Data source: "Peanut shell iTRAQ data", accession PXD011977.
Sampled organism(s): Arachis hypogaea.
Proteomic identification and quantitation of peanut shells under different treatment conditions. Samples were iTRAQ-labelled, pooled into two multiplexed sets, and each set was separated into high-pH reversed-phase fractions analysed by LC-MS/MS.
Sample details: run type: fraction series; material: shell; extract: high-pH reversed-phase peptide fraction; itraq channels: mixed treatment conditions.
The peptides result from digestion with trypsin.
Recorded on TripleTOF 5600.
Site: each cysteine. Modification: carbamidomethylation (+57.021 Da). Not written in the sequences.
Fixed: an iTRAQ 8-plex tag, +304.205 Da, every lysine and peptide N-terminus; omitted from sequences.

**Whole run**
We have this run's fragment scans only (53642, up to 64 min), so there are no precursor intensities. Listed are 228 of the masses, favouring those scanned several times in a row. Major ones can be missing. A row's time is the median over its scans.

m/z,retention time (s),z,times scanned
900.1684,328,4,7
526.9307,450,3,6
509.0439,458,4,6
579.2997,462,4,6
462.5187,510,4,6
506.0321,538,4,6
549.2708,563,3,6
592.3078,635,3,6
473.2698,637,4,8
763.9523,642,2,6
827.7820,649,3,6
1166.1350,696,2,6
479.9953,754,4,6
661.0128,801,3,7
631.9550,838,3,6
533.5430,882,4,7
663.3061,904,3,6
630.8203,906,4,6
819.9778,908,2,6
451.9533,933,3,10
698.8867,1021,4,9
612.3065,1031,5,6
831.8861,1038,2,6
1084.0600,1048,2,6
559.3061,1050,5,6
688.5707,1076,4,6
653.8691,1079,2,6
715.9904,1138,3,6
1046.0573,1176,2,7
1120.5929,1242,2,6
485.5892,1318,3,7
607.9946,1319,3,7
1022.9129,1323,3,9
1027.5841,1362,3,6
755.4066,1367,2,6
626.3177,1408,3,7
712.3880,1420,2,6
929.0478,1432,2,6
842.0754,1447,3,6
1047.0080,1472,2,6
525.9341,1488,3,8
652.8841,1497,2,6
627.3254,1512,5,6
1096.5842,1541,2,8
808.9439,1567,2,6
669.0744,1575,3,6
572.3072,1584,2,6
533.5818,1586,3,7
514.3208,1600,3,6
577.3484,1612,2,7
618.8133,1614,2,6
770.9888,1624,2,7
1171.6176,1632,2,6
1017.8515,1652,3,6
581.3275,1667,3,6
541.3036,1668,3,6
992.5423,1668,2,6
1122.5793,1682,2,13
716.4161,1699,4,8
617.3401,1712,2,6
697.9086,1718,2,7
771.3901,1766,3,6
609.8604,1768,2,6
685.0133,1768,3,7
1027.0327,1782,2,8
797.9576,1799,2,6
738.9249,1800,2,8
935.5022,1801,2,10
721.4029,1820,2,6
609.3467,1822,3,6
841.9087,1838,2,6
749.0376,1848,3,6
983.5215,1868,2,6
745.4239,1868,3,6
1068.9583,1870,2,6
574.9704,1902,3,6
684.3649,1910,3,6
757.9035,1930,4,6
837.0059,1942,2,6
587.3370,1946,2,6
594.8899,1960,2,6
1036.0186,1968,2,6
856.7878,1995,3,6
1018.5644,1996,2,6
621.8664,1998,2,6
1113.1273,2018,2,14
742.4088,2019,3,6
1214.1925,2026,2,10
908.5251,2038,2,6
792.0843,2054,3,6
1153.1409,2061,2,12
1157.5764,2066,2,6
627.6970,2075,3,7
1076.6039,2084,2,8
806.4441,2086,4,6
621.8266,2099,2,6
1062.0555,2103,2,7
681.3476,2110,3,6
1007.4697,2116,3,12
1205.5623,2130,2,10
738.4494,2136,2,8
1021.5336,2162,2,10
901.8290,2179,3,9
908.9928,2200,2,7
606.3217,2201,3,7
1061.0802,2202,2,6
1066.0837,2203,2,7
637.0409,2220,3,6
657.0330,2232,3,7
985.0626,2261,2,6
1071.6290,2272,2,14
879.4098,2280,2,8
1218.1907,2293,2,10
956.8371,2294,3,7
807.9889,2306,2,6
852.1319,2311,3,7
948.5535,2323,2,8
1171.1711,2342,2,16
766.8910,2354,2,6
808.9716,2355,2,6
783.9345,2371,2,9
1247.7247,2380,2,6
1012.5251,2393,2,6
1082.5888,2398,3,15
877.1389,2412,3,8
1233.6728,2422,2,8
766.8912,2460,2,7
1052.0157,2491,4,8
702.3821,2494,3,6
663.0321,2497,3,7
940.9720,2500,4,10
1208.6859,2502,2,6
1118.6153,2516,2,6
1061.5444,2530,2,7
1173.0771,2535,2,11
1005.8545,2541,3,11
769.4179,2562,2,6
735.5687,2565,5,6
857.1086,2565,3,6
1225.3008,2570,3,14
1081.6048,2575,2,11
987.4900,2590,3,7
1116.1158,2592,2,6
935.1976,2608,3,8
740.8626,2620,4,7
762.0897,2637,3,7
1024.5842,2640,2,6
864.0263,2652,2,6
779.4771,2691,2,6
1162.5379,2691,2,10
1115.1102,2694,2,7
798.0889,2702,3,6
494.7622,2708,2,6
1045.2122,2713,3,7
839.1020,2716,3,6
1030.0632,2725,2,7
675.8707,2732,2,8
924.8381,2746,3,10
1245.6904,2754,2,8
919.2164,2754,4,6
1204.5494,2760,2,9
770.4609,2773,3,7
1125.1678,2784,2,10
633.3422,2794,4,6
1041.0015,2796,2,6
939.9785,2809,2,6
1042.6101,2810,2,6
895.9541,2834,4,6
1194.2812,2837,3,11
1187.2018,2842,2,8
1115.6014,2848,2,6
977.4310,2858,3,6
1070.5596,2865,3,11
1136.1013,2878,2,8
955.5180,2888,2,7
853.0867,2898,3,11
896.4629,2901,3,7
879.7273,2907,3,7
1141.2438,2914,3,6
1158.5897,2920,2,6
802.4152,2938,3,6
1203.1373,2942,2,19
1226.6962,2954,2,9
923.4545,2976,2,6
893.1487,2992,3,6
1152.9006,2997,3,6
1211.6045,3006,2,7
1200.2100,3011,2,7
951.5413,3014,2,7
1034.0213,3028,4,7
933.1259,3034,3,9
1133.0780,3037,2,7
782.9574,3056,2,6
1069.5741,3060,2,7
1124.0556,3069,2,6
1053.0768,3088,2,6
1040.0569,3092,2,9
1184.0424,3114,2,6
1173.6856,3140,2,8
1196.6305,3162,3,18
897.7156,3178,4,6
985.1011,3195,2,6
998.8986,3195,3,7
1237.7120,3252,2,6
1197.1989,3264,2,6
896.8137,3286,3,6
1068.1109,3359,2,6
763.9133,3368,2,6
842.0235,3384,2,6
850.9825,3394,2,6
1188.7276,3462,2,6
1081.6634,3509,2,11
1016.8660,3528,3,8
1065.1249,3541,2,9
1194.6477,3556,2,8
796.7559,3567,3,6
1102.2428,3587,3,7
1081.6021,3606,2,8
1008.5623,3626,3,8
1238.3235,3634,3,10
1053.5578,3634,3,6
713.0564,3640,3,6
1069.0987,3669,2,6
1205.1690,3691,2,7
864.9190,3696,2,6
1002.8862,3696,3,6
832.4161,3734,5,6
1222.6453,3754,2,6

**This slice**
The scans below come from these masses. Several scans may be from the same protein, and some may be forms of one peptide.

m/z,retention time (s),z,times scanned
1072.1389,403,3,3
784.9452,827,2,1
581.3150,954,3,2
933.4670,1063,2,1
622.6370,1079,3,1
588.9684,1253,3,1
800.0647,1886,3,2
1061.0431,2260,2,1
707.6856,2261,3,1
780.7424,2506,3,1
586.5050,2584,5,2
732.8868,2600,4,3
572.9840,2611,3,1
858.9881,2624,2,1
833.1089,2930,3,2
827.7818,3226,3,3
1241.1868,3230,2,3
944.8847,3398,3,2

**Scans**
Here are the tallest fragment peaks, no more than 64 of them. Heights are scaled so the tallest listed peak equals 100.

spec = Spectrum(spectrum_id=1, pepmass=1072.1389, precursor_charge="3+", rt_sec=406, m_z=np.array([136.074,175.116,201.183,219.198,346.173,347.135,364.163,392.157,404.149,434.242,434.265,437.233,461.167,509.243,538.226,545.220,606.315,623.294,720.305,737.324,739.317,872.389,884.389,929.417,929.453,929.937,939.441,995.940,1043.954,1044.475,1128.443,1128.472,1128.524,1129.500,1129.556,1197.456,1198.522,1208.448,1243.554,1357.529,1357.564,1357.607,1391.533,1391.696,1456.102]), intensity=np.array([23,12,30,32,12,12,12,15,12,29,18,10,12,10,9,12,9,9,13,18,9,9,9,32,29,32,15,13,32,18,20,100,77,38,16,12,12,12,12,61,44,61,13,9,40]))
Ions assigned: no ion series assigned
Peptide: not identified

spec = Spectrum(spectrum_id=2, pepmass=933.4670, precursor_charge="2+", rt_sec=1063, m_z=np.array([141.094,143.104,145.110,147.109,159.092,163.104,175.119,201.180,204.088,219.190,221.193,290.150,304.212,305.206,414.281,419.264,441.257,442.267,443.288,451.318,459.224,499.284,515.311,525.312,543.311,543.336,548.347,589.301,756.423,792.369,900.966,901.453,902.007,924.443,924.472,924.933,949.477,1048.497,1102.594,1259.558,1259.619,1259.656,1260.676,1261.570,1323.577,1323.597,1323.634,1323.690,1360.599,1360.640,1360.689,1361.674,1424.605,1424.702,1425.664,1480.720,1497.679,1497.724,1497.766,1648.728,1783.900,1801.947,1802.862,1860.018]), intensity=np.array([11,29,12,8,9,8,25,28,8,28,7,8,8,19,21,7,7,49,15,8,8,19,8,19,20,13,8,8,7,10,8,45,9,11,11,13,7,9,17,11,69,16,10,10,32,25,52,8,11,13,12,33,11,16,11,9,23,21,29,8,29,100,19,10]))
Ions assigned:
175.119	y1 +R
589.301	y4 +LWD
1323.597	y11
442.267	b1 +H
543.311	b2 +T
1360.640	y12-CH4SO
1259.619	b9-H2O
515.311	a2
901.453	p-CH4SO 2+
924.443	p-H2O 2+
924.933	p-NH3 2+
159.092	imm. W
305.206	intact tag
Peptide: HTPNYGGVM(+15.99)LWDR - 90%
From: Acidic endochitinase (DS421_19g668200, A0A6B9VCC1)

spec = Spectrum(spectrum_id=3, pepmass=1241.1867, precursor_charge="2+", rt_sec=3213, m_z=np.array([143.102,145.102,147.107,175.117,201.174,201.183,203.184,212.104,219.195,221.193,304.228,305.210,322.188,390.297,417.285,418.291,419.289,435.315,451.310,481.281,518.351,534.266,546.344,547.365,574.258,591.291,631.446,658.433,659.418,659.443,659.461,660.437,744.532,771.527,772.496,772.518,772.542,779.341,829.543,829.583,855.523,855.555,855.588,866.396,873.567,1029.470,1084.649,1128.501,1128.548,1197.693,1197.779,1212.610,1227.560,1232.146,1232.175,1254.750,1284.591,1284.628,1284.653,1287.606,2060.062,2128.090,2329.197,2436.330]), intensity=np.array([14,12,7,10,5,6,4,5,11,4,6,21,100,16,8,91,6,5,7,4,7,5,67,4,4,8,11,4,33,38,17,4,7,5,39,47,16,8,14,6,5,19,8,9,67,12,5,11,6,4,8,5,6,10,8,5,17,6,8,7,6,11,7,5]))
Ions assigned:
175.117	y1 +R
322.188	y2 +F
534.266	y4 +PD
591.291	y5 +G
779.341	y7 +GM
866.396	y8 +S
1128.501	y10 +VY
1227.560	y11 +V
1284.591	y12 +G
418.291	b1 +I
546.344	b2 +Q
659.443	b3 +L
772.518	b4 +L
873.567	b5 +T
1084.649	b7 +PN
1254.750	b9 +IG
574.258	y5-NH3
855.555	b5-H2O
390.297	a1
518.351	a2
631.446	a3
1232.175	p-H2O 2+
305.210	intact tag
Peptide: IQLLTPNIGVVYSGMGPDFR - 99%
From: Proteasome alpha-type subunits domain-containing protein (Ahy_A07g036828, A0A445CH21)

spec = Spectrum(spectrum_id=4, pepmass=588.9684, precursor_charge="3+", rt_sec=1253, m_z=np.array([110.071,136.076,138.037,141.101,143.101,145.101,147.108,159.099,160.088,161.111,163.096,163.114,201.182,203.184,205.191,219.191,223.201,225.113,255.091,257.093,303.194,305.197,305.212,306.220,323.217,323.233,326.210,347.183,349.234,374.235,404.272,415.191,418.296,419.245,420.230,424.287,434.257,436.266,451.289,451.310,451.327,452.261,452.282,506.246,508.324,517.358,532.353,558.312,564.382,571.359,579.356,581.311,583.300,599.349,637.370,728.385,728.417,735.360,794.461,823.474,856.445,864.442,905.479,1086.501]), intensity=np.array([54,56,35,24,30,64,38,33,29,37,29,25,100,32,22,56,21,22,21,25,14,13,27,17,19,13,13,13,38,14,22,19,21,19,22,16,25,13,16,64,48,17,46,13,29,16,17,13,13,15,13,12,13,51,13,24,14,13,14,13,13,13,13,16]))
Ions assigned:
451.310	y1 +K
794.461	y4 +DEV
452.282	b1 +F
599.349	b2 +F
728.385	b3 +E
856.445	b4 +Q
1086.501	b6 +DD
424.287	a1
571.359	a2
583.300	p-NH3 3+
305.212	intact tag
Peptide: FFEQDDEVK - 99%
From: Fe2OG dioxygenase domain-containing protein (Ahy_B02g060248, A0A445AI19)

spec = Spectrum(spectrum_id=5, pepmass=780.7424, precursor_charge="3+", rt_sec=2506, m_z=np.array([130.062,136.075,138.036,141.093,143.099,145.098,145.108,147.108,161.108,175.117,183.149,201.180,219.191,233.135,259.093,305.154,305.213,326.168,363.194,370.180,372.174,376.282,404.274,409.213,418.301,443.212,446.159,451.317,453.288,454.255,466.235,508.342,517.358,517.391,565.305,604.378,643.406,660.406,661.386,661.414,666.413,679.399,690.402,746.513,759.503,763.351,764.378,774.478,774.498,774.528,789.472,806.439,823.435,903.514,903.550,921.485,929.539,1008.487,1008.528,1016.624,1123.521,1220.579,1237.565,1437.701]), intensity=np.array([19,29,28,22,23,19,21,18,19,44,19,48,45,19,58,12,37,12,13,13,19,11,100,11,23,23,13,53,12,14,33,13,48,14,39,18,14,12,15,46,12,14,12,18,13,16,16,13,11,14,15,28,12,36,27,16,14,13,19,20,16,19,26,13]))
Ions assigned:
175.117	y1 +R
409.213	y3 +SF
466.235	y4 +G
565.305	y5 +V
806.439	y7 +QI
921.485	y8 +D
1008.528	y9 +S
1123.521	y10 +D
1237.565	y11 +N
1437.701	y13 +IS
404.274	b1 +V
517.358	b2 +I
661.414	b4 +SG
774.498	b5 +I
903.550	b6 +E
1016.624	b7 +I
305.154	y2-NH3
643.406	b4-H2O
376.282	a1
Peptide: VISGIEISNDSDQIVGSFR - 99%
From: GYF domain-containing protein (Ahy_B06g084684, A0A444YSH4)

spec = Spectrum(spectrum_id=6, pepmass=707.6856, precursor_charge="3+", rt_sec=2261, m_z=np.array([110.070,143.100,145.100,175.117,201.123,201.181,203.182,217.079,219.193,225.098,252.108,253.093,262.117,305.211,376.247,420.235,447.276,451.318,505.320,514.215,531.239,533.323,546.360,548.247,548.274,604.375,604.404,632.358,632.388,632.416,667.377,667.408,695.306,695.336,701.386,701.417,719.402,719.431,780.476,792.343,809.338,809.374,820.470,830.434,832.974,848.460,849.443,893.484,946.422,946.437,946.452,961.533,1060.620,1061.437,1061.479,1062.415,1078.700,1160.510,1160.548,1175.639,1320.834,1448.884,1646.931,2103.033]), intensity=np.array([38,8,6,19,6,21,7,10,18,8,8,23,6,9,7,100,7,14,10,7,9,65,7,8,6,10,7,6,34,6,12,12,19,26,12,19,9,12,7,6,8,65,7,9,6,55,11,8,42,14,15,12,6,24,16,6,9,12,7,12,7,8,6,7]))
Ions assigned:
175.117	y1 +R
695.336	y5
809.374	y6 +N
946.437	y7 +H
1061.479	y8 +D
531.239	y8 2+
1160.510	y9 +V
420.235	b1 +D
533.323	b2 +I
632.388	b3 +V
719.431	b4 +S
848.460	b5 +E
961.533	b6 +L
1060.620	b7 +V
1175.639	b8 +D
792.343	y6-NH3
701.417	b4-H2O
505.320	a2
604.404	a3
820.470	a5
225.098	DH-CO internal
252.108	HN internal
253.093	DH internal
262.117	NF internal
110.070	imm. H
305.211	intact tag
Peptide: DIVSELVDHNFNCVR - 99%
From: Glycoside hydrolase family 5 domain-containing protein (Ahy_A02g005385, A0A445E6U9)
Likely also present: IKIDELQESLNSAISEK (4+), giving y1 451.318, y4 780.476, b4 1078.700, b6 1320.834, b7 1448.884

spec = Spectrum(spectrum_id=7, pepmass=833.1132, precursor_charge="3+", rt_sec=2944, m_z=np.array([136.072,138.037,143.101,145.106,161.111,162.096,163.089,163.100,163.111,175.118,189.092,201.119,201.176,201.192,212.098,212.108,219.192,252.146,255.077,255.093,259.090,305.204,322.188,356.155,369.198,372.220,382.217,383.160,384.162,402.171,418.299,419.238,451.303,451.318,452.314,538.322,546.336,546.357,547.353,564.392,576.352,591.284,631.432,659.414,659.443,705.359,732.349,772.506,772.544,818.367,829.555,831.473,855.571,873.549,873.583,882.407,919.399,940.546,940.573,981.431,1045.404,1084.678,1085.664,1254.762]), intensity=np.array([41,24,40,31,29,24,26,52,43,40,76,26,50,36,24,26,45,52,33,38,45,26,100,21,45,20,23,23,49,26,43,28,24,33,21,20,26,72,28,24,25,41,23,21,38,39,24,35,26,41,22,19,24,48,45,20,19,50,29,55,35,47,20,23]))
Against scan 3, this peptide measures about 15.96 Da heavier. Shared peaks include that scan's b1, b3, b5, b9, y1, y2 and y5.
Ions assigned:
175.118	y1 +R
322.188	y2 +F
591.284	y5 +GPD
418.299	b1 +I
546.357	b2 +Q
659.443	b3 +L
873.583	b5 +LT
1084.678	b7 +PN
1254.762	b9 +IG
855.571	b5-H2O
631.432	a3
Peptide: IQLLTPNIGVVYSGM(+15.99)GPDFR - 90%
From: Proteasome alpha-type subunits domain-containing protein (Ahy_A07g036828, A0A445CH21)

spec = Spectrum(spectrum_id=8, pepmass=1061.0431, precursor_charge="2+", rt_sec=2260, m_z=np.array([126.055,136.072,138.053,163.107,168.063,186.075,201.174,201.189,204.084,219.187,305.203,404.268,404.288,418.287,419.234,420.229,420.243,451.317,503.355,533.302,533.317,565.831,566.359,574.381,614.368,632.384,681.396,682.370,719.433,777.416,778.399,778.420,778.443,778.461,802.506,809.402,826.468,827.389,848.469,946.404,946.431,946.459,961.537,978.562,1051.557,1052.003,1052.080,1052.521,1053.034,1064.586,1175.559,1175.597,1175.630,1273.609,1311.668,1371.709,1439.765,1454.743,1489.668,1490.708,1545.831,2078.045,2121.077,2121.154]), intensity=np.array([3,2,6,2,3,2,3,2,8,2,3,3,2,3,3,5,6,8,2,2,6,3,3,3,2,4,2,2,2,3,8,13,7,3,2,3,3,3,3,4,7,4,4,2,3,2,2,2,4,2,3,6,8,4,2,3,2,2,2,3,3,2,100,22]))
Same neutral mass as scan 6, at another charge and at about the same time. Shared peaks include scan 6's b1, b2, b3, b4, b5, b6, b8 and y7.
Ions assigned:
946.431	y7
1273.609	y10 +LVD
1489.668	y12 +SE
420.243	b1 +D
533.317	b2 +I
632.384	b3 +V
719.433	b4 +S
848.469	b5 +E
961.537	b6 +L
1175.630	b8 +VD
614.368	b3-H2O
778.399	b11-H2O 2+
1052.521	p-NH3 2+
Peptide: DIVSELVDHNFNCVR - 99%
From: Glycoside hydrolase family 5 domain-containing protein (Ahy_A02g005385, A0A445E6U9)

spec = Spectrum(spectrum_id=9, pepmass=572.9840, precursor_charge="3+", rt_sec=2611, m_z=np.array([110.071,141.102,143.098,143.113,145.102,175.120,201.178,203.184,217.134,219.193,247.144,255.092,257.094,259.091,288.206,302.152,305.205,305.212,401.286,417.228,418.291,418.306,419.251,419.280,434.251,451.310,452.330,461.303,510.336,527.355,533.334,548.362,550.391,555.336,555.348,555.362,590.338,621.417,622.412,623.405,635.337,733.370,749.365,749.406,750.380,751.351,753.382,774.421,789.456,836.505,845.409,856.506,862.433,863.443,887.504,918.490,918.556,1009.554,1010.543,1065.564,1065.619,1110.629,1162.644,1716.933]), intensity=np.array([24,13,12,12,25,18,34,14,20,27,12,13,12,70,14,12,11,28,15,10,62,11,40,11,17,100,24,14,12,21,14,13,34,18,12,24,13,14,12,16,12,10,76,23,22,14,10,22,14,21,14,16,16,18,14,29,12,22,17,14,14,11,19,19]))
Ions assigned:
175.120	y1 +R
288.206	y2 +L
918.490	y8
1065.564	y9 +F
1162.644	y10 +P
418.291	b1 +L
555.362	b2 +H
856.506	b5 +PFG
527.355	a2
110.071	imm. H
Peptide: LHPFGLLMSELR - 99%
From: GYF domain-containing protein (Ahy_B06g084684, A0A444YSH4)

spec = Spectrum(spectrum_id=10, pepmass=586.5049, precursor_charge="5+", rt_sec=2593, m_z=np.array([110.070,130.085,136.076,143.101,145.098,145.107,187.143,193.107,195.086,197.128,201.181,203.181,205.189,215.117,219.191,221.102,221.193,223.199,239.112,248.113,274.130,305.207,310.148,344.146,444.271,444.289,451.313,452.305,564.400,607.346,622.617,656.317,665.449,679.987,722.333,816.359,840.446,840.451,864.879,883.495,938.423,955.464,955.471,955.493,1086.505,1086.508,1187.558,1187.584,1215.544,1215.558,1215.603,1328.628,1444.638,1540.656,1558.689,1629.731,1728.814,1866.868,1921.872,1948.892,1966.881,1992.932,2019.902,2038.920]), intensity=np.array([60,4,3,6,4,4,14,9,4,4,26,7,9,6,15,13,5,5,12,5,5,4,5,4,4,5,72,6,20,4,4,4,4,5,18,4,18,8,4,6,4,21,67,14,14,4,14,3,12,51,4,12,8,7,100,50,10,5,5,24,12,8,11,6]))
Ions assigned:
451.313	y1 +K
564.400	y2 +L
665.449	y3 +T
840.451	b4
955.471	b5 +D
1086.508	b6 +M
1215.558	b7 +E
1328.628	b8 +L
722.333	b9 2+ +D
1558.689	b10 +D
1629.731	b11 +A
1728.814	b12 +V
622.617	b13 3+ +H
1966.881	b14 +T
656.317	b14 3+
679.987	b15 3+ +A
607.346	b2-NH3
1540.656	b10-H2O
1948.892	b14-H2O
2019.902	b15-H2O
1187.558	a7
221.102	HT-H2O internal
239.112	HT internal
310.148	HTA internal
344.146	LDD internal
110.070	imm. H
136.076	imm. Y
Peptide: RYTDDMELDDAVHTAILTLK - 99%
From: Proteasome alpha-type subunits domain-containing protein (Ahy_A07g036828, A0A445CH21)

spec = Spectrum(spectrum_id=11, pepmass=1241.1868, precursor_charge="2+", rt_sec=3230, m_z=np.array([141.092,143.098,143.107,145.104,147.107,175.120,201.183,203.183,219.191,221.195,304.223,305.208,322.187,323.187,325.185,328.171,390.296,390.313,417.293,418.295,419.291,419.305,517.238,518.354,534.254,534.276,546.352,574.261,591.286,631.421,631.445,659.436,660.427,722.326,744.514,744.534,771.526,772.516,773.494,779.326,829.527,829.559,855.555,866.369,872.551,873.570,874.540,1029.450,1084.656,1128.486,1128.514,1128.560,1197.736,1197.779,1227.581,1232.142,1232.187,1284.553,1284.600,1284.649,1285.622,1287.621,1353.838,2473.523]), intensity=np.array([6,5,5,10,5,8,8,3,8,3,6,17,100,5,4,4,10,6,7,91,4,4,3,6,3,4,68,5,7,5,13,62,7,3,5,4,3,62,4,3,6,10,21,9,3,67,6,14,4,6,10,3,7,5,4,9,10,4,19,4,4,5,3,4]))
The same precursor as scan 3 and at about the same time. The peaks in common include scan 3's b5, b7, y1, y2, y5, y10, y11 and y12.
Ions assigned:
175.120	y1 +R
322.187	y2 +F
591.286	y5 +GPD
722.326	y6 +M
866.369	y8 +SG
1029.450	y9 +Y
1128.514	y10 +V
1227.581	y11 +V
1284.600	y12 +G
418.295	b1 +I
546.352	b2 +Q
659.436	b3 +L
772.516	b4 +L
873.570	b5 +T
1084.656	b7 +PN
1197.736	b8 +I
1353.838	b10 +GV
517.238	y4-NH3
574.261	y5-NH3
855.555	b5-H2O
390.296	a1
518.354	a2
631.445	a3
1232.187	p-H2O 2+
325.185	PNI internal
Peptide: IQLLTPNIGVVYSGMGPDFR - 99%
From: Proteasome alpha-type subunits domain-containing protein (Ahy_A07g036828, A0A445CH21)

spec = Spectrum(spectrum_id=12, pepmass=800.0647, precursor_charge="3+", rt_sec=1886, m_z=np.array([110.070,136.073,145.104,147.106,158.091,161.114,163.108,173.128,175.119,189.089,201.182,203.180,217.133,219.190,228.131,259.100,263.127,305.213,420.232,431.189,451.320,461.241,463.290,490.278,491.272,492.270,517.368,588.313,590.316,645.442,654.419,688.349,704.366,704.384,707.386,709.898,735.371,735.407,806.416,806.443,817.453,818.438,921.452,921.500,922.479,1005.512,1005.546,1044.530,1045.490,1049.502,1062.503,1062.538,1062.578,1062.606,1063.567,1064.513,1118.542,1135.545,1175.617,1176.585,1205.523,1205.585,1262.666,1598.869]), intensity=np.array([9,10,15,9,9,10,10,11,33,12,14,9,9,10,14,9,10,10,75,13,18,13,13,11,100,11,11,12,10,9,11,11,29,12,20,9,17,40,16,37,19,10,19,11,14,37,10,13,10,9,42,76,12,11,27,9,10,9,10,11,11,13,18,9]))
Ions assigned:
175.119	y1 +R
590.316	y5
704.366	y6 +N
817.453	y7 +I
1005.512	y9 +GM
1062.538	y10 +G
1175.617	y11 +I
588.313	y11 2+
1262.666	y12 +S
420.232	b1 +D
491.272	b2 +A
735.407	b4 +PF
806.443	b5 +A
921.452	b6 +D
1049.502	b7 +Q
158.091	y1-NH3
1044.530	y10-H2O
1045.490	y10-NH3
1118.542	b8-H2O
1205.585	b9-H2O
463.290	a2
431.189	PFAD internal
305.213	intact tag
Peptide: DAPFADQSSIGGMINQSSLR - 99%
From: GYF domain-containing protein (Ahy_B06g084684, A0A444YSH4)

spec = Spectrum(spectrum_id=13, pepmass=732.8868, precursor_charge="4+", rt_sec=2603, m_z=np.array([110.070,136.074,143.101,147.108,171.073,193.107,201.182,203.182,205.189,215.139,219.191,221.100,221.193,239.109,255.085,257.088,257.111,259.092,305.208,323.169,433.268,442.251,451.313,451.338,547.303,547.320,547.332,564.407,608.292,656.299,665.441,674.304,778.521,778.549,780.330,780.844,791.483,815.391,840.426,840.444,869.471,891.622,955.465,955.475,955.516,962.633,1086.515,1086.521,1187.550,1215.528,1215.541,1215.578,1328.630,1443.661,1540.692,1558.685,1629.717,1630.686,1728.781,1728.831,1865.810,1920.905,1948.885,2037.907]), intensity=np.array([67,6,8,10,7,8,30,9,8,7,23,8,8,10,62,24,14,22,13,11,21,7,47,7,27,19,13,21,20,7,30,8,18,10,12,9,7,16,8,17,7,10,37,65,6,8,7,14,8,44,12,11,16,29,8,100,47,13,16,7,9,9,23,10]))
Same neutral mass as scan 10, in a different charge state and at about the same time. Shared peaks include scan 10's b7, b8, b10, b11, b12, y1, y2 and y3.
Ions assigned:
451.313	y1 +K
564.407	y2 +L
665.441	y3 +T
778.521	y4 +L
891.622	y5 +I
962.633	y6 +A
840.444	b4
955.475	b5 +D
1086.521	b6 +M
1215.578	b7 +E
608.292	b7 2+
1328.630	b8 +L
1443.661	b9 +D
1558.685	b10 +D
1629.717	b11 +A
1728.781	b12 +V
1865.810	b13 +H
656.299	b14 3+ +T
2037.907	b15 +A
1540.692	b10-H2O
1948.885	b14-H2O
1187.550	a7
215.139	LT internal
110.070	imm. H
136.074	imm. Y
305.208	intact tag
Peptide: RYTDDMELDDAVHTAILTLK - 99%
From: Proteasome alpha-type subunits domain-containing protein (Ahy_A07g036828, A0A445CH21)

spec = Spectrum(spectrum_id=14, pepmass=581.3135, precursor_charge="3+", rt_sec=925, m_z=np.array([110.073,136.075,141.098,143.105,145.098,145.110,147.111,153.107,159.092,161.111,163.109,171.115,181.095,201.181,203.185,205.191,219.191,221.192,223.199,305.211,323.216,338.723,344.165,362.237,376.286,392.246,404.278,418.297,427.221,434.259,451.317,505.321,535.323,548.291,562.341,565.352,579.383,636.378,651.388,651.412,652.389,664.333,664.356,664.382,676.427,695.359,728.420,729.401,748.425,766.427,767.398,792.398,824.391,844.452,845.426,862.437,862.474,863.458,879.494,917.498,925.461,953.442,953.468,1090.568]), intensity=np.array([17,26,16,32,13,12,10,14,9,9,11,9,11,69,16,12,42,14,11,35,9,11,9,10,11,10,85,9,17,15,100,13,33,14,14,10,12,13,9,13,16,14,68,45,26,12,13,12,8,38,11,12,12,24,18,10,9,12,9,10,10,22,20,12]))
Ions assigned:
451.317	y1 +K
579.383	y2 +Q
676.427	y3 +P
338.723	y3 2+
434.259	b1 +E
548.291	b2 +N
695.359	b3 +F
953.442	b5 +EE
562.341	y2-NH3
305.211	intact tag
Peptide: ENFEELPQK - 99%
From: Enoyl reductase (ER) domain-containing protein (Ahy_B05g075796, A0A444Z207)

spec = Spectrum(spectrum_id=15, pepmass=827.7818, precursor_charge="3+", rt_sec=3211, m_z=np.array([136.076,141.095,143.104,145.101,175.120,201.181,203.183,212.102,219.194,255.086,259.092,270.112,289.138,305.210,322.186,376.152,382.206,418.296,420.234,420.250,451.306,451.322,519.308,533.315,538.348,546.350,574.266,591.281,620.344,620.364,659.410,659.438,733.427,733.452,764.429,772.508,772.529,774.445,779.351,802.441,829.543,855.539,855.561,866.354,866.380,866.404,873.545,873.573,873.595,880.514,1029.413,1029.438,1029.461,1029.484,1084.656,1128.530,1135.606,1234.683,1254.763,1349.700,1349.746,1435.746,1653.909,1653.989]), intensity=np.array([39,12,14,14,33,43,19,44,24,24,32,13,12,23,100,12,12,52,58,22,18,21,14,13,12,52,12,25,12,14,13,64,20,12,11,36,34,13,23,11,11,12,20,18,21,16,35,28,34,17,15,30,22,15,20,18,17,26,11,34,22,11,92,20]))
The same neutral mass as scan 3, in a different charge state and at about the same time. The peaks in common include that scan's b5, b7, b9, y1, y2, y5, y7 and y8.
Ions assigned:
175.120	y1 +R
322.186	y2 +F
591.281	y5 +GPD
779.351	y7 +GM
866.380	y8 +S
1029.438	y9 +Y
1128.530	y10 +V
418.296	b1 +I
546.350	b2 +Q
659.438	b3 +L
772.529	b4 +L
873.573	b5 +T
1084.656	b7 +PN
1254.763	b9 +IG
574.266	y5-NH3
855.561	b5-H2O
382.206	PNIG internal
136.076	imm. Y
305.210	intact tag
Peptide: IQLLTPNIGVVYSGMGPDFR - 99%
From: Proteasome alpha-type subunits domain-containing protein (Ahy_A07g036828, A0A445CH21)

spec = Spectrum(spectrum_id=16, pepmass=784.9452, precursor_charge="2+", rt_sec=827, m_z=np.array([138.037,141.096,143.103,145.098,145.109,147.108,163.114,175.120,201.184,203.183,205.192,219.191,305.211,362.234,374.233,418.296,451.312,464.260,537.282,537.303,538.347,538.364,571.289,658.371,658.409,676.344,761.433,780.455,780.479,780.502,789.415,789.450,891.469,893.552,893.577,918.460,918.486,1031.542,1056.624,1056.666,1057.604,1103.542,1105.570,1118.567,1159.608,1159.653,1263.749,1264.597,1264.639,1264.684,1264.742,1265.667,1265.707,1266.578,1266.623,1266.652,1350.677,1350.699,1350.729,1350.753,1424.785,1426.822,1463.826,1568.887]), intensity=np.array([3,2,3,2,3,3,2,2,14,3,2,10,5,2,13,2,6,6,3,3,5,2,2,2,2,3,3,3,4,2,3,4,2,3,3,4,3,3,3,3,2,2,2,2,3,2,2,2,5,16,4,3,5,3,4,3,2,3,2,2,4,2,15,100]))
Ions assigned:
451.312	y1 +K
538.347	y2 +S
780.479	y4 +IE
893.552	y5 +L
676.344	b3 +NPC
789.415	b4 +L
1031.542	b6 +IE
1118.567	b7 +S
1568.887	p
305.211	intact tag
Peptide: NPCLIESK - 90%
From: Protein FAR1-RELATED SEQUENCE (Ahy_A05g024193, A0A445D5C3)

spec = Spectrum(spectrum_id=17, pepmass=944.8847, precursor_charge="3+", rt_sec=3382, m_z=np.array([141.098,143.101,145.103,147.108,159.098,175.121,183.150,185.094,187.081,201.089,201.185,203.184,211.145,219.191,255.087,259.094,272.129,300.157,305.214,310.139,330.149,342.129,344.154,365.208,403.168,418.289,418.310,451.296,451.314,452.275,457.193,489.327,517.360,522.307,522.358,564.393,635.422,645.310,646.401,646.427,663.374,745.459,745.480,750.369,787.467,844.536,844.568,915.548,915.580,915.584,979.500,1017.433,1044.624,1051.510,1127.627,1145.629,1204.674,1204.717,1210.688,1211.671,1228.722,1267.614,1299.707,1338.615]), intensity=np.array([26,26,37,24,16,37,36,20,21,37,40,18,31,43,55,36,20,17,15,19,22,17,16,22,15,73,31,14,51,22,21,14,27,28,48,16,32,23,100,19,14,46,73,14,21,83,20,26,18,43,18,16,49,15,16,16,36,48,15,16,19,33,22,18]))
Ions assigned:
451.314	y1 +K
522.358	y2 +A
1204.717	y8
418.289	b1 +I
517.360	b2 +V
646.401	b3 +E
745.480	b4 +V
844.536	b5 +V
915.580	b6 +A
1044.624	b7 +E
1228.722	b9-H2O
457.193	PTEE internal
Peptide: IVEVVAETTAPLTPTEELLAK - 99%
From: NAD(P)-binding domain-containing protein (Ahy_B03g068152, A0A445A8S7)

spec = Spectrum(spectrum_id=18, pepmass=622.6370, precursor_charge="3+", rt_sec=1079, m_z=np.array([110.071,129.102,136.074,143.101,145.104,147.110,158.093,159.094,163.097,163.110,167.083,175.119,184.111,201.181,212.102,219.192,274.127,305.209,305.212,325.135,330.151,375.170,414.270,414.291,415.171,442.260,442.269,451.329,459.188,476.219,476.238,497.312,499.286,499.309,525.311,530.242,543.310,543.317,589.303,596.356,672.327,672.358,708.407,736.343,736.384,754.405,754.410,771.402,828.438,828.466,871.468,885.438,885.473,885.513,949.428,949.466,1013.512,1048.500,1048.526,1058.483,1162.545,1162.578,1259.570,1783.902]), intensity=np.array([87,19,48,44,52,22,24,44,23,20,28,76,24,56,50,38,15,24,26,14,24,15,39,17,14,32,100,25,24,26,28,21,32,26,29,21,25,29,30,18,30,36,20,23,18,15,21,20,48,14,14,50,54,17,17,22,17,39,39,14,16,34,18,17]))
Same neutral mass as scan 2, in a different charge state and at about the same time. Recurring here: that scan's b1, b2, y1 and y4.
Ions assigned:
175.119	y1 +R
476.219	y3 +WD
589.303	y4 +L
736.343	y5 +M(+15.99)
949.466	y8 +GGV
442.269	b1 +H
543.317	b2 +T
754.410	b4 +PN
158.093	y1-NH3
459.188	y3-NH3
525.311	b2-H2O
1013.512	b7-H2O
414.270	a1
110.071	imm. H
136.074	imm. Y
159.094	imm. W
305.212	intact tag
Peptide: HTPNYGGVM(+15.99)LWDR - 99%
From: Acidic endochitinase (DS421_19g668200, A0A6B9VCC1)

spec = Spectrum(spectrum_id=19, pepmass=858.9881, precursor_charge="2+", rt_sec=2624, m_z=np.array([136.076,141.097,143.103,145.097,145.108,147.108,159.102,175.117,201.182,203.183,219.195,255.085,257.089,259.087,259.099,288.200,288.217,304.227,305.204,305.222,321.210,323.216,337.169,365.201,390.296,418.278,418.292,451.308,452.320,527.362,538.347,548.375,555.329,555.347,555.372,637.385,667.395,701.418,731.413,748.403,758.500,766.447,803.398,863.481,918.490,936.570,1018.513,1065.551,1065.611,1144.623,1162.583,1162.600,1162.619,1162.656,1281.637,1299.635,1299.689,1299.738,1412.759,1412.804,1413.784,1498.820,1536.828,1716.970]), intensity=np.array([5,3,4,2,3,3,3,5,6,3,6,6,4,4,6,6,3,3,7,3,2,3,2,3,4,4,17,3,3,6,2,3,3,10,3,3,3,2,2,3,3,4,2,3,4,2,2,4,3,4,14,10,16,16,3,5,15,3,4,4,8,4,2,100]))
Same neutral mass as scan 9, in a different charge state and at about the same time. The peaks in common include scan 9's b1, y1, y2, y8, y9 and y10.
Ions assigned:
175.117	y1 +R
288.200	y2 +L
748.403	y6
918.490	y8 +GL
1065.551	y9 +F
1162.619	y10 +P
1299.689	y11 +H
418.292	b1 +L
555.347	b2 +H
1144.623	y10-H2O
390.296	a1
527.362	a2
Peptide: LHPFGLLMSELR - 99%
From: GYF domain-containing protein (Ahy_B06g084684, A0A444YSH4)

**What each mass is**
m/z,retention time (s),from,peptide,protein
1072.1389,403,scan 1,unassigned,-
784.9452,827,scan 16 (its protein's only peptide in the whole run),NPCLIESK,Protein FAR1-RELATED SEQUENCE (A0A445D5C3) (rests on one peptide)
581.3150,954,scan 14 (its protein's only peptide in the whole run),ENFEELPQK,Enoyl reductase (ER) domain-containing protein (A0A444Z207) (rests on one peptide)
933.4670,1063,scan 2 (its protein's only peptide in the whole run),HTPNYGGVM(+15.99)LWDR,Acidic endochitinase (A0A6B9VCC1) (rests on one peptide)
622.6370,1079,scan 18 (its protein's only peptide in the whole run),HTPNYGGVM(+15.99)LWDR,Acidic endochitinase (A0A6B9VCC1) (rests on one peptide)
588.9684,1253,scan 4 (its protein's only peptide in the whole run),FFEQDDEVK,Fe2OG dioxygenase domain-containing protein (A0A445AI19) (rests on one peptide)
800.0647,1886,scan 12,DAPFADQSSIGGMINQSSLR,GYF domain-containing protein (A0A444YSH4)
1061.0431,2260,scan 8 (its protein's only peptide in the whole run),DIVSELVDHNFNCVR,Glycoside hydrolase family 5 domain-containing protein (A0A445E6U9) (rests on one peptide)
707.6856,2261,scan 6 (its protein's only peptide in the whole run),DIVSELVDHNFNCVR,Glycoside hydrolase family 5 domain-containing protein (A0A445E6U9) (rests on one peptide)
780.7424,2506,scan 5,VISGIEISNDSDQIVGSFR,GYF domain-containing protein (A0A444YSH4)
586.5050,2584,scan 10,RYTDDMELDDAVHTAILTLK,Proteasome alpha-type subunits domain-containing protein (A0A445CH21)
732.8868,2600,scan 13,RYTDDMELDDAVHTAILTLK,Proteasome alpha-type subunits domain-containing protein (A0A445CH21)
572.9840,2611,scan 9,LHPFGLLMSELR,GYF domain-containing protein (A0A444YSH4)
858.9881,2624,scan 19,LHPFGLLMSELR,GYF domain-containing protein (A0A444YSH4)
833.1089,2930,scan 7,IQLLTPNIGVVYSGM(+15.99)GPDFR,Proteasome alpha-type subunits domain-containing protein (A0A445CH21)
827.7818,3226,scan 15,IQLLTPNIGVVYSGMGPDFR,Proteasome alpha-type subunits domain-containing protein (A0A445CH21)
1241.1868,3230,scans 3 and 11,IQLLTPNIGVVYSGMGPDFR,Proteasome alpha-type subunits domain-containing protein (A0A445CH21)
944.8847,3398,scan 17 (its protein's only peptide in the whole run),IVEVVAETTAPLTPTEELLAK,NAD(P)-binding domain-containing protein (A0A445A8S7) (rests on one peptide)

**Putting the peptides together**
- Scans 3, 7, 10, 11, 13 and 15: 2 peptides of Proteasome alpha-type subunits domain-containing protein (Ahy_A07g036828, A0A445CH21). These scans cover residues 145-164 and 257-276 of its 315 residues.
- Scans 5, 9, 12 and 19: 3 peptides of GYF domain-containing protein (Ahy_B06g084684, A0A444YSH4). These scans cover residues 401-419, 722-733 and 764-783 of its 1600 residues.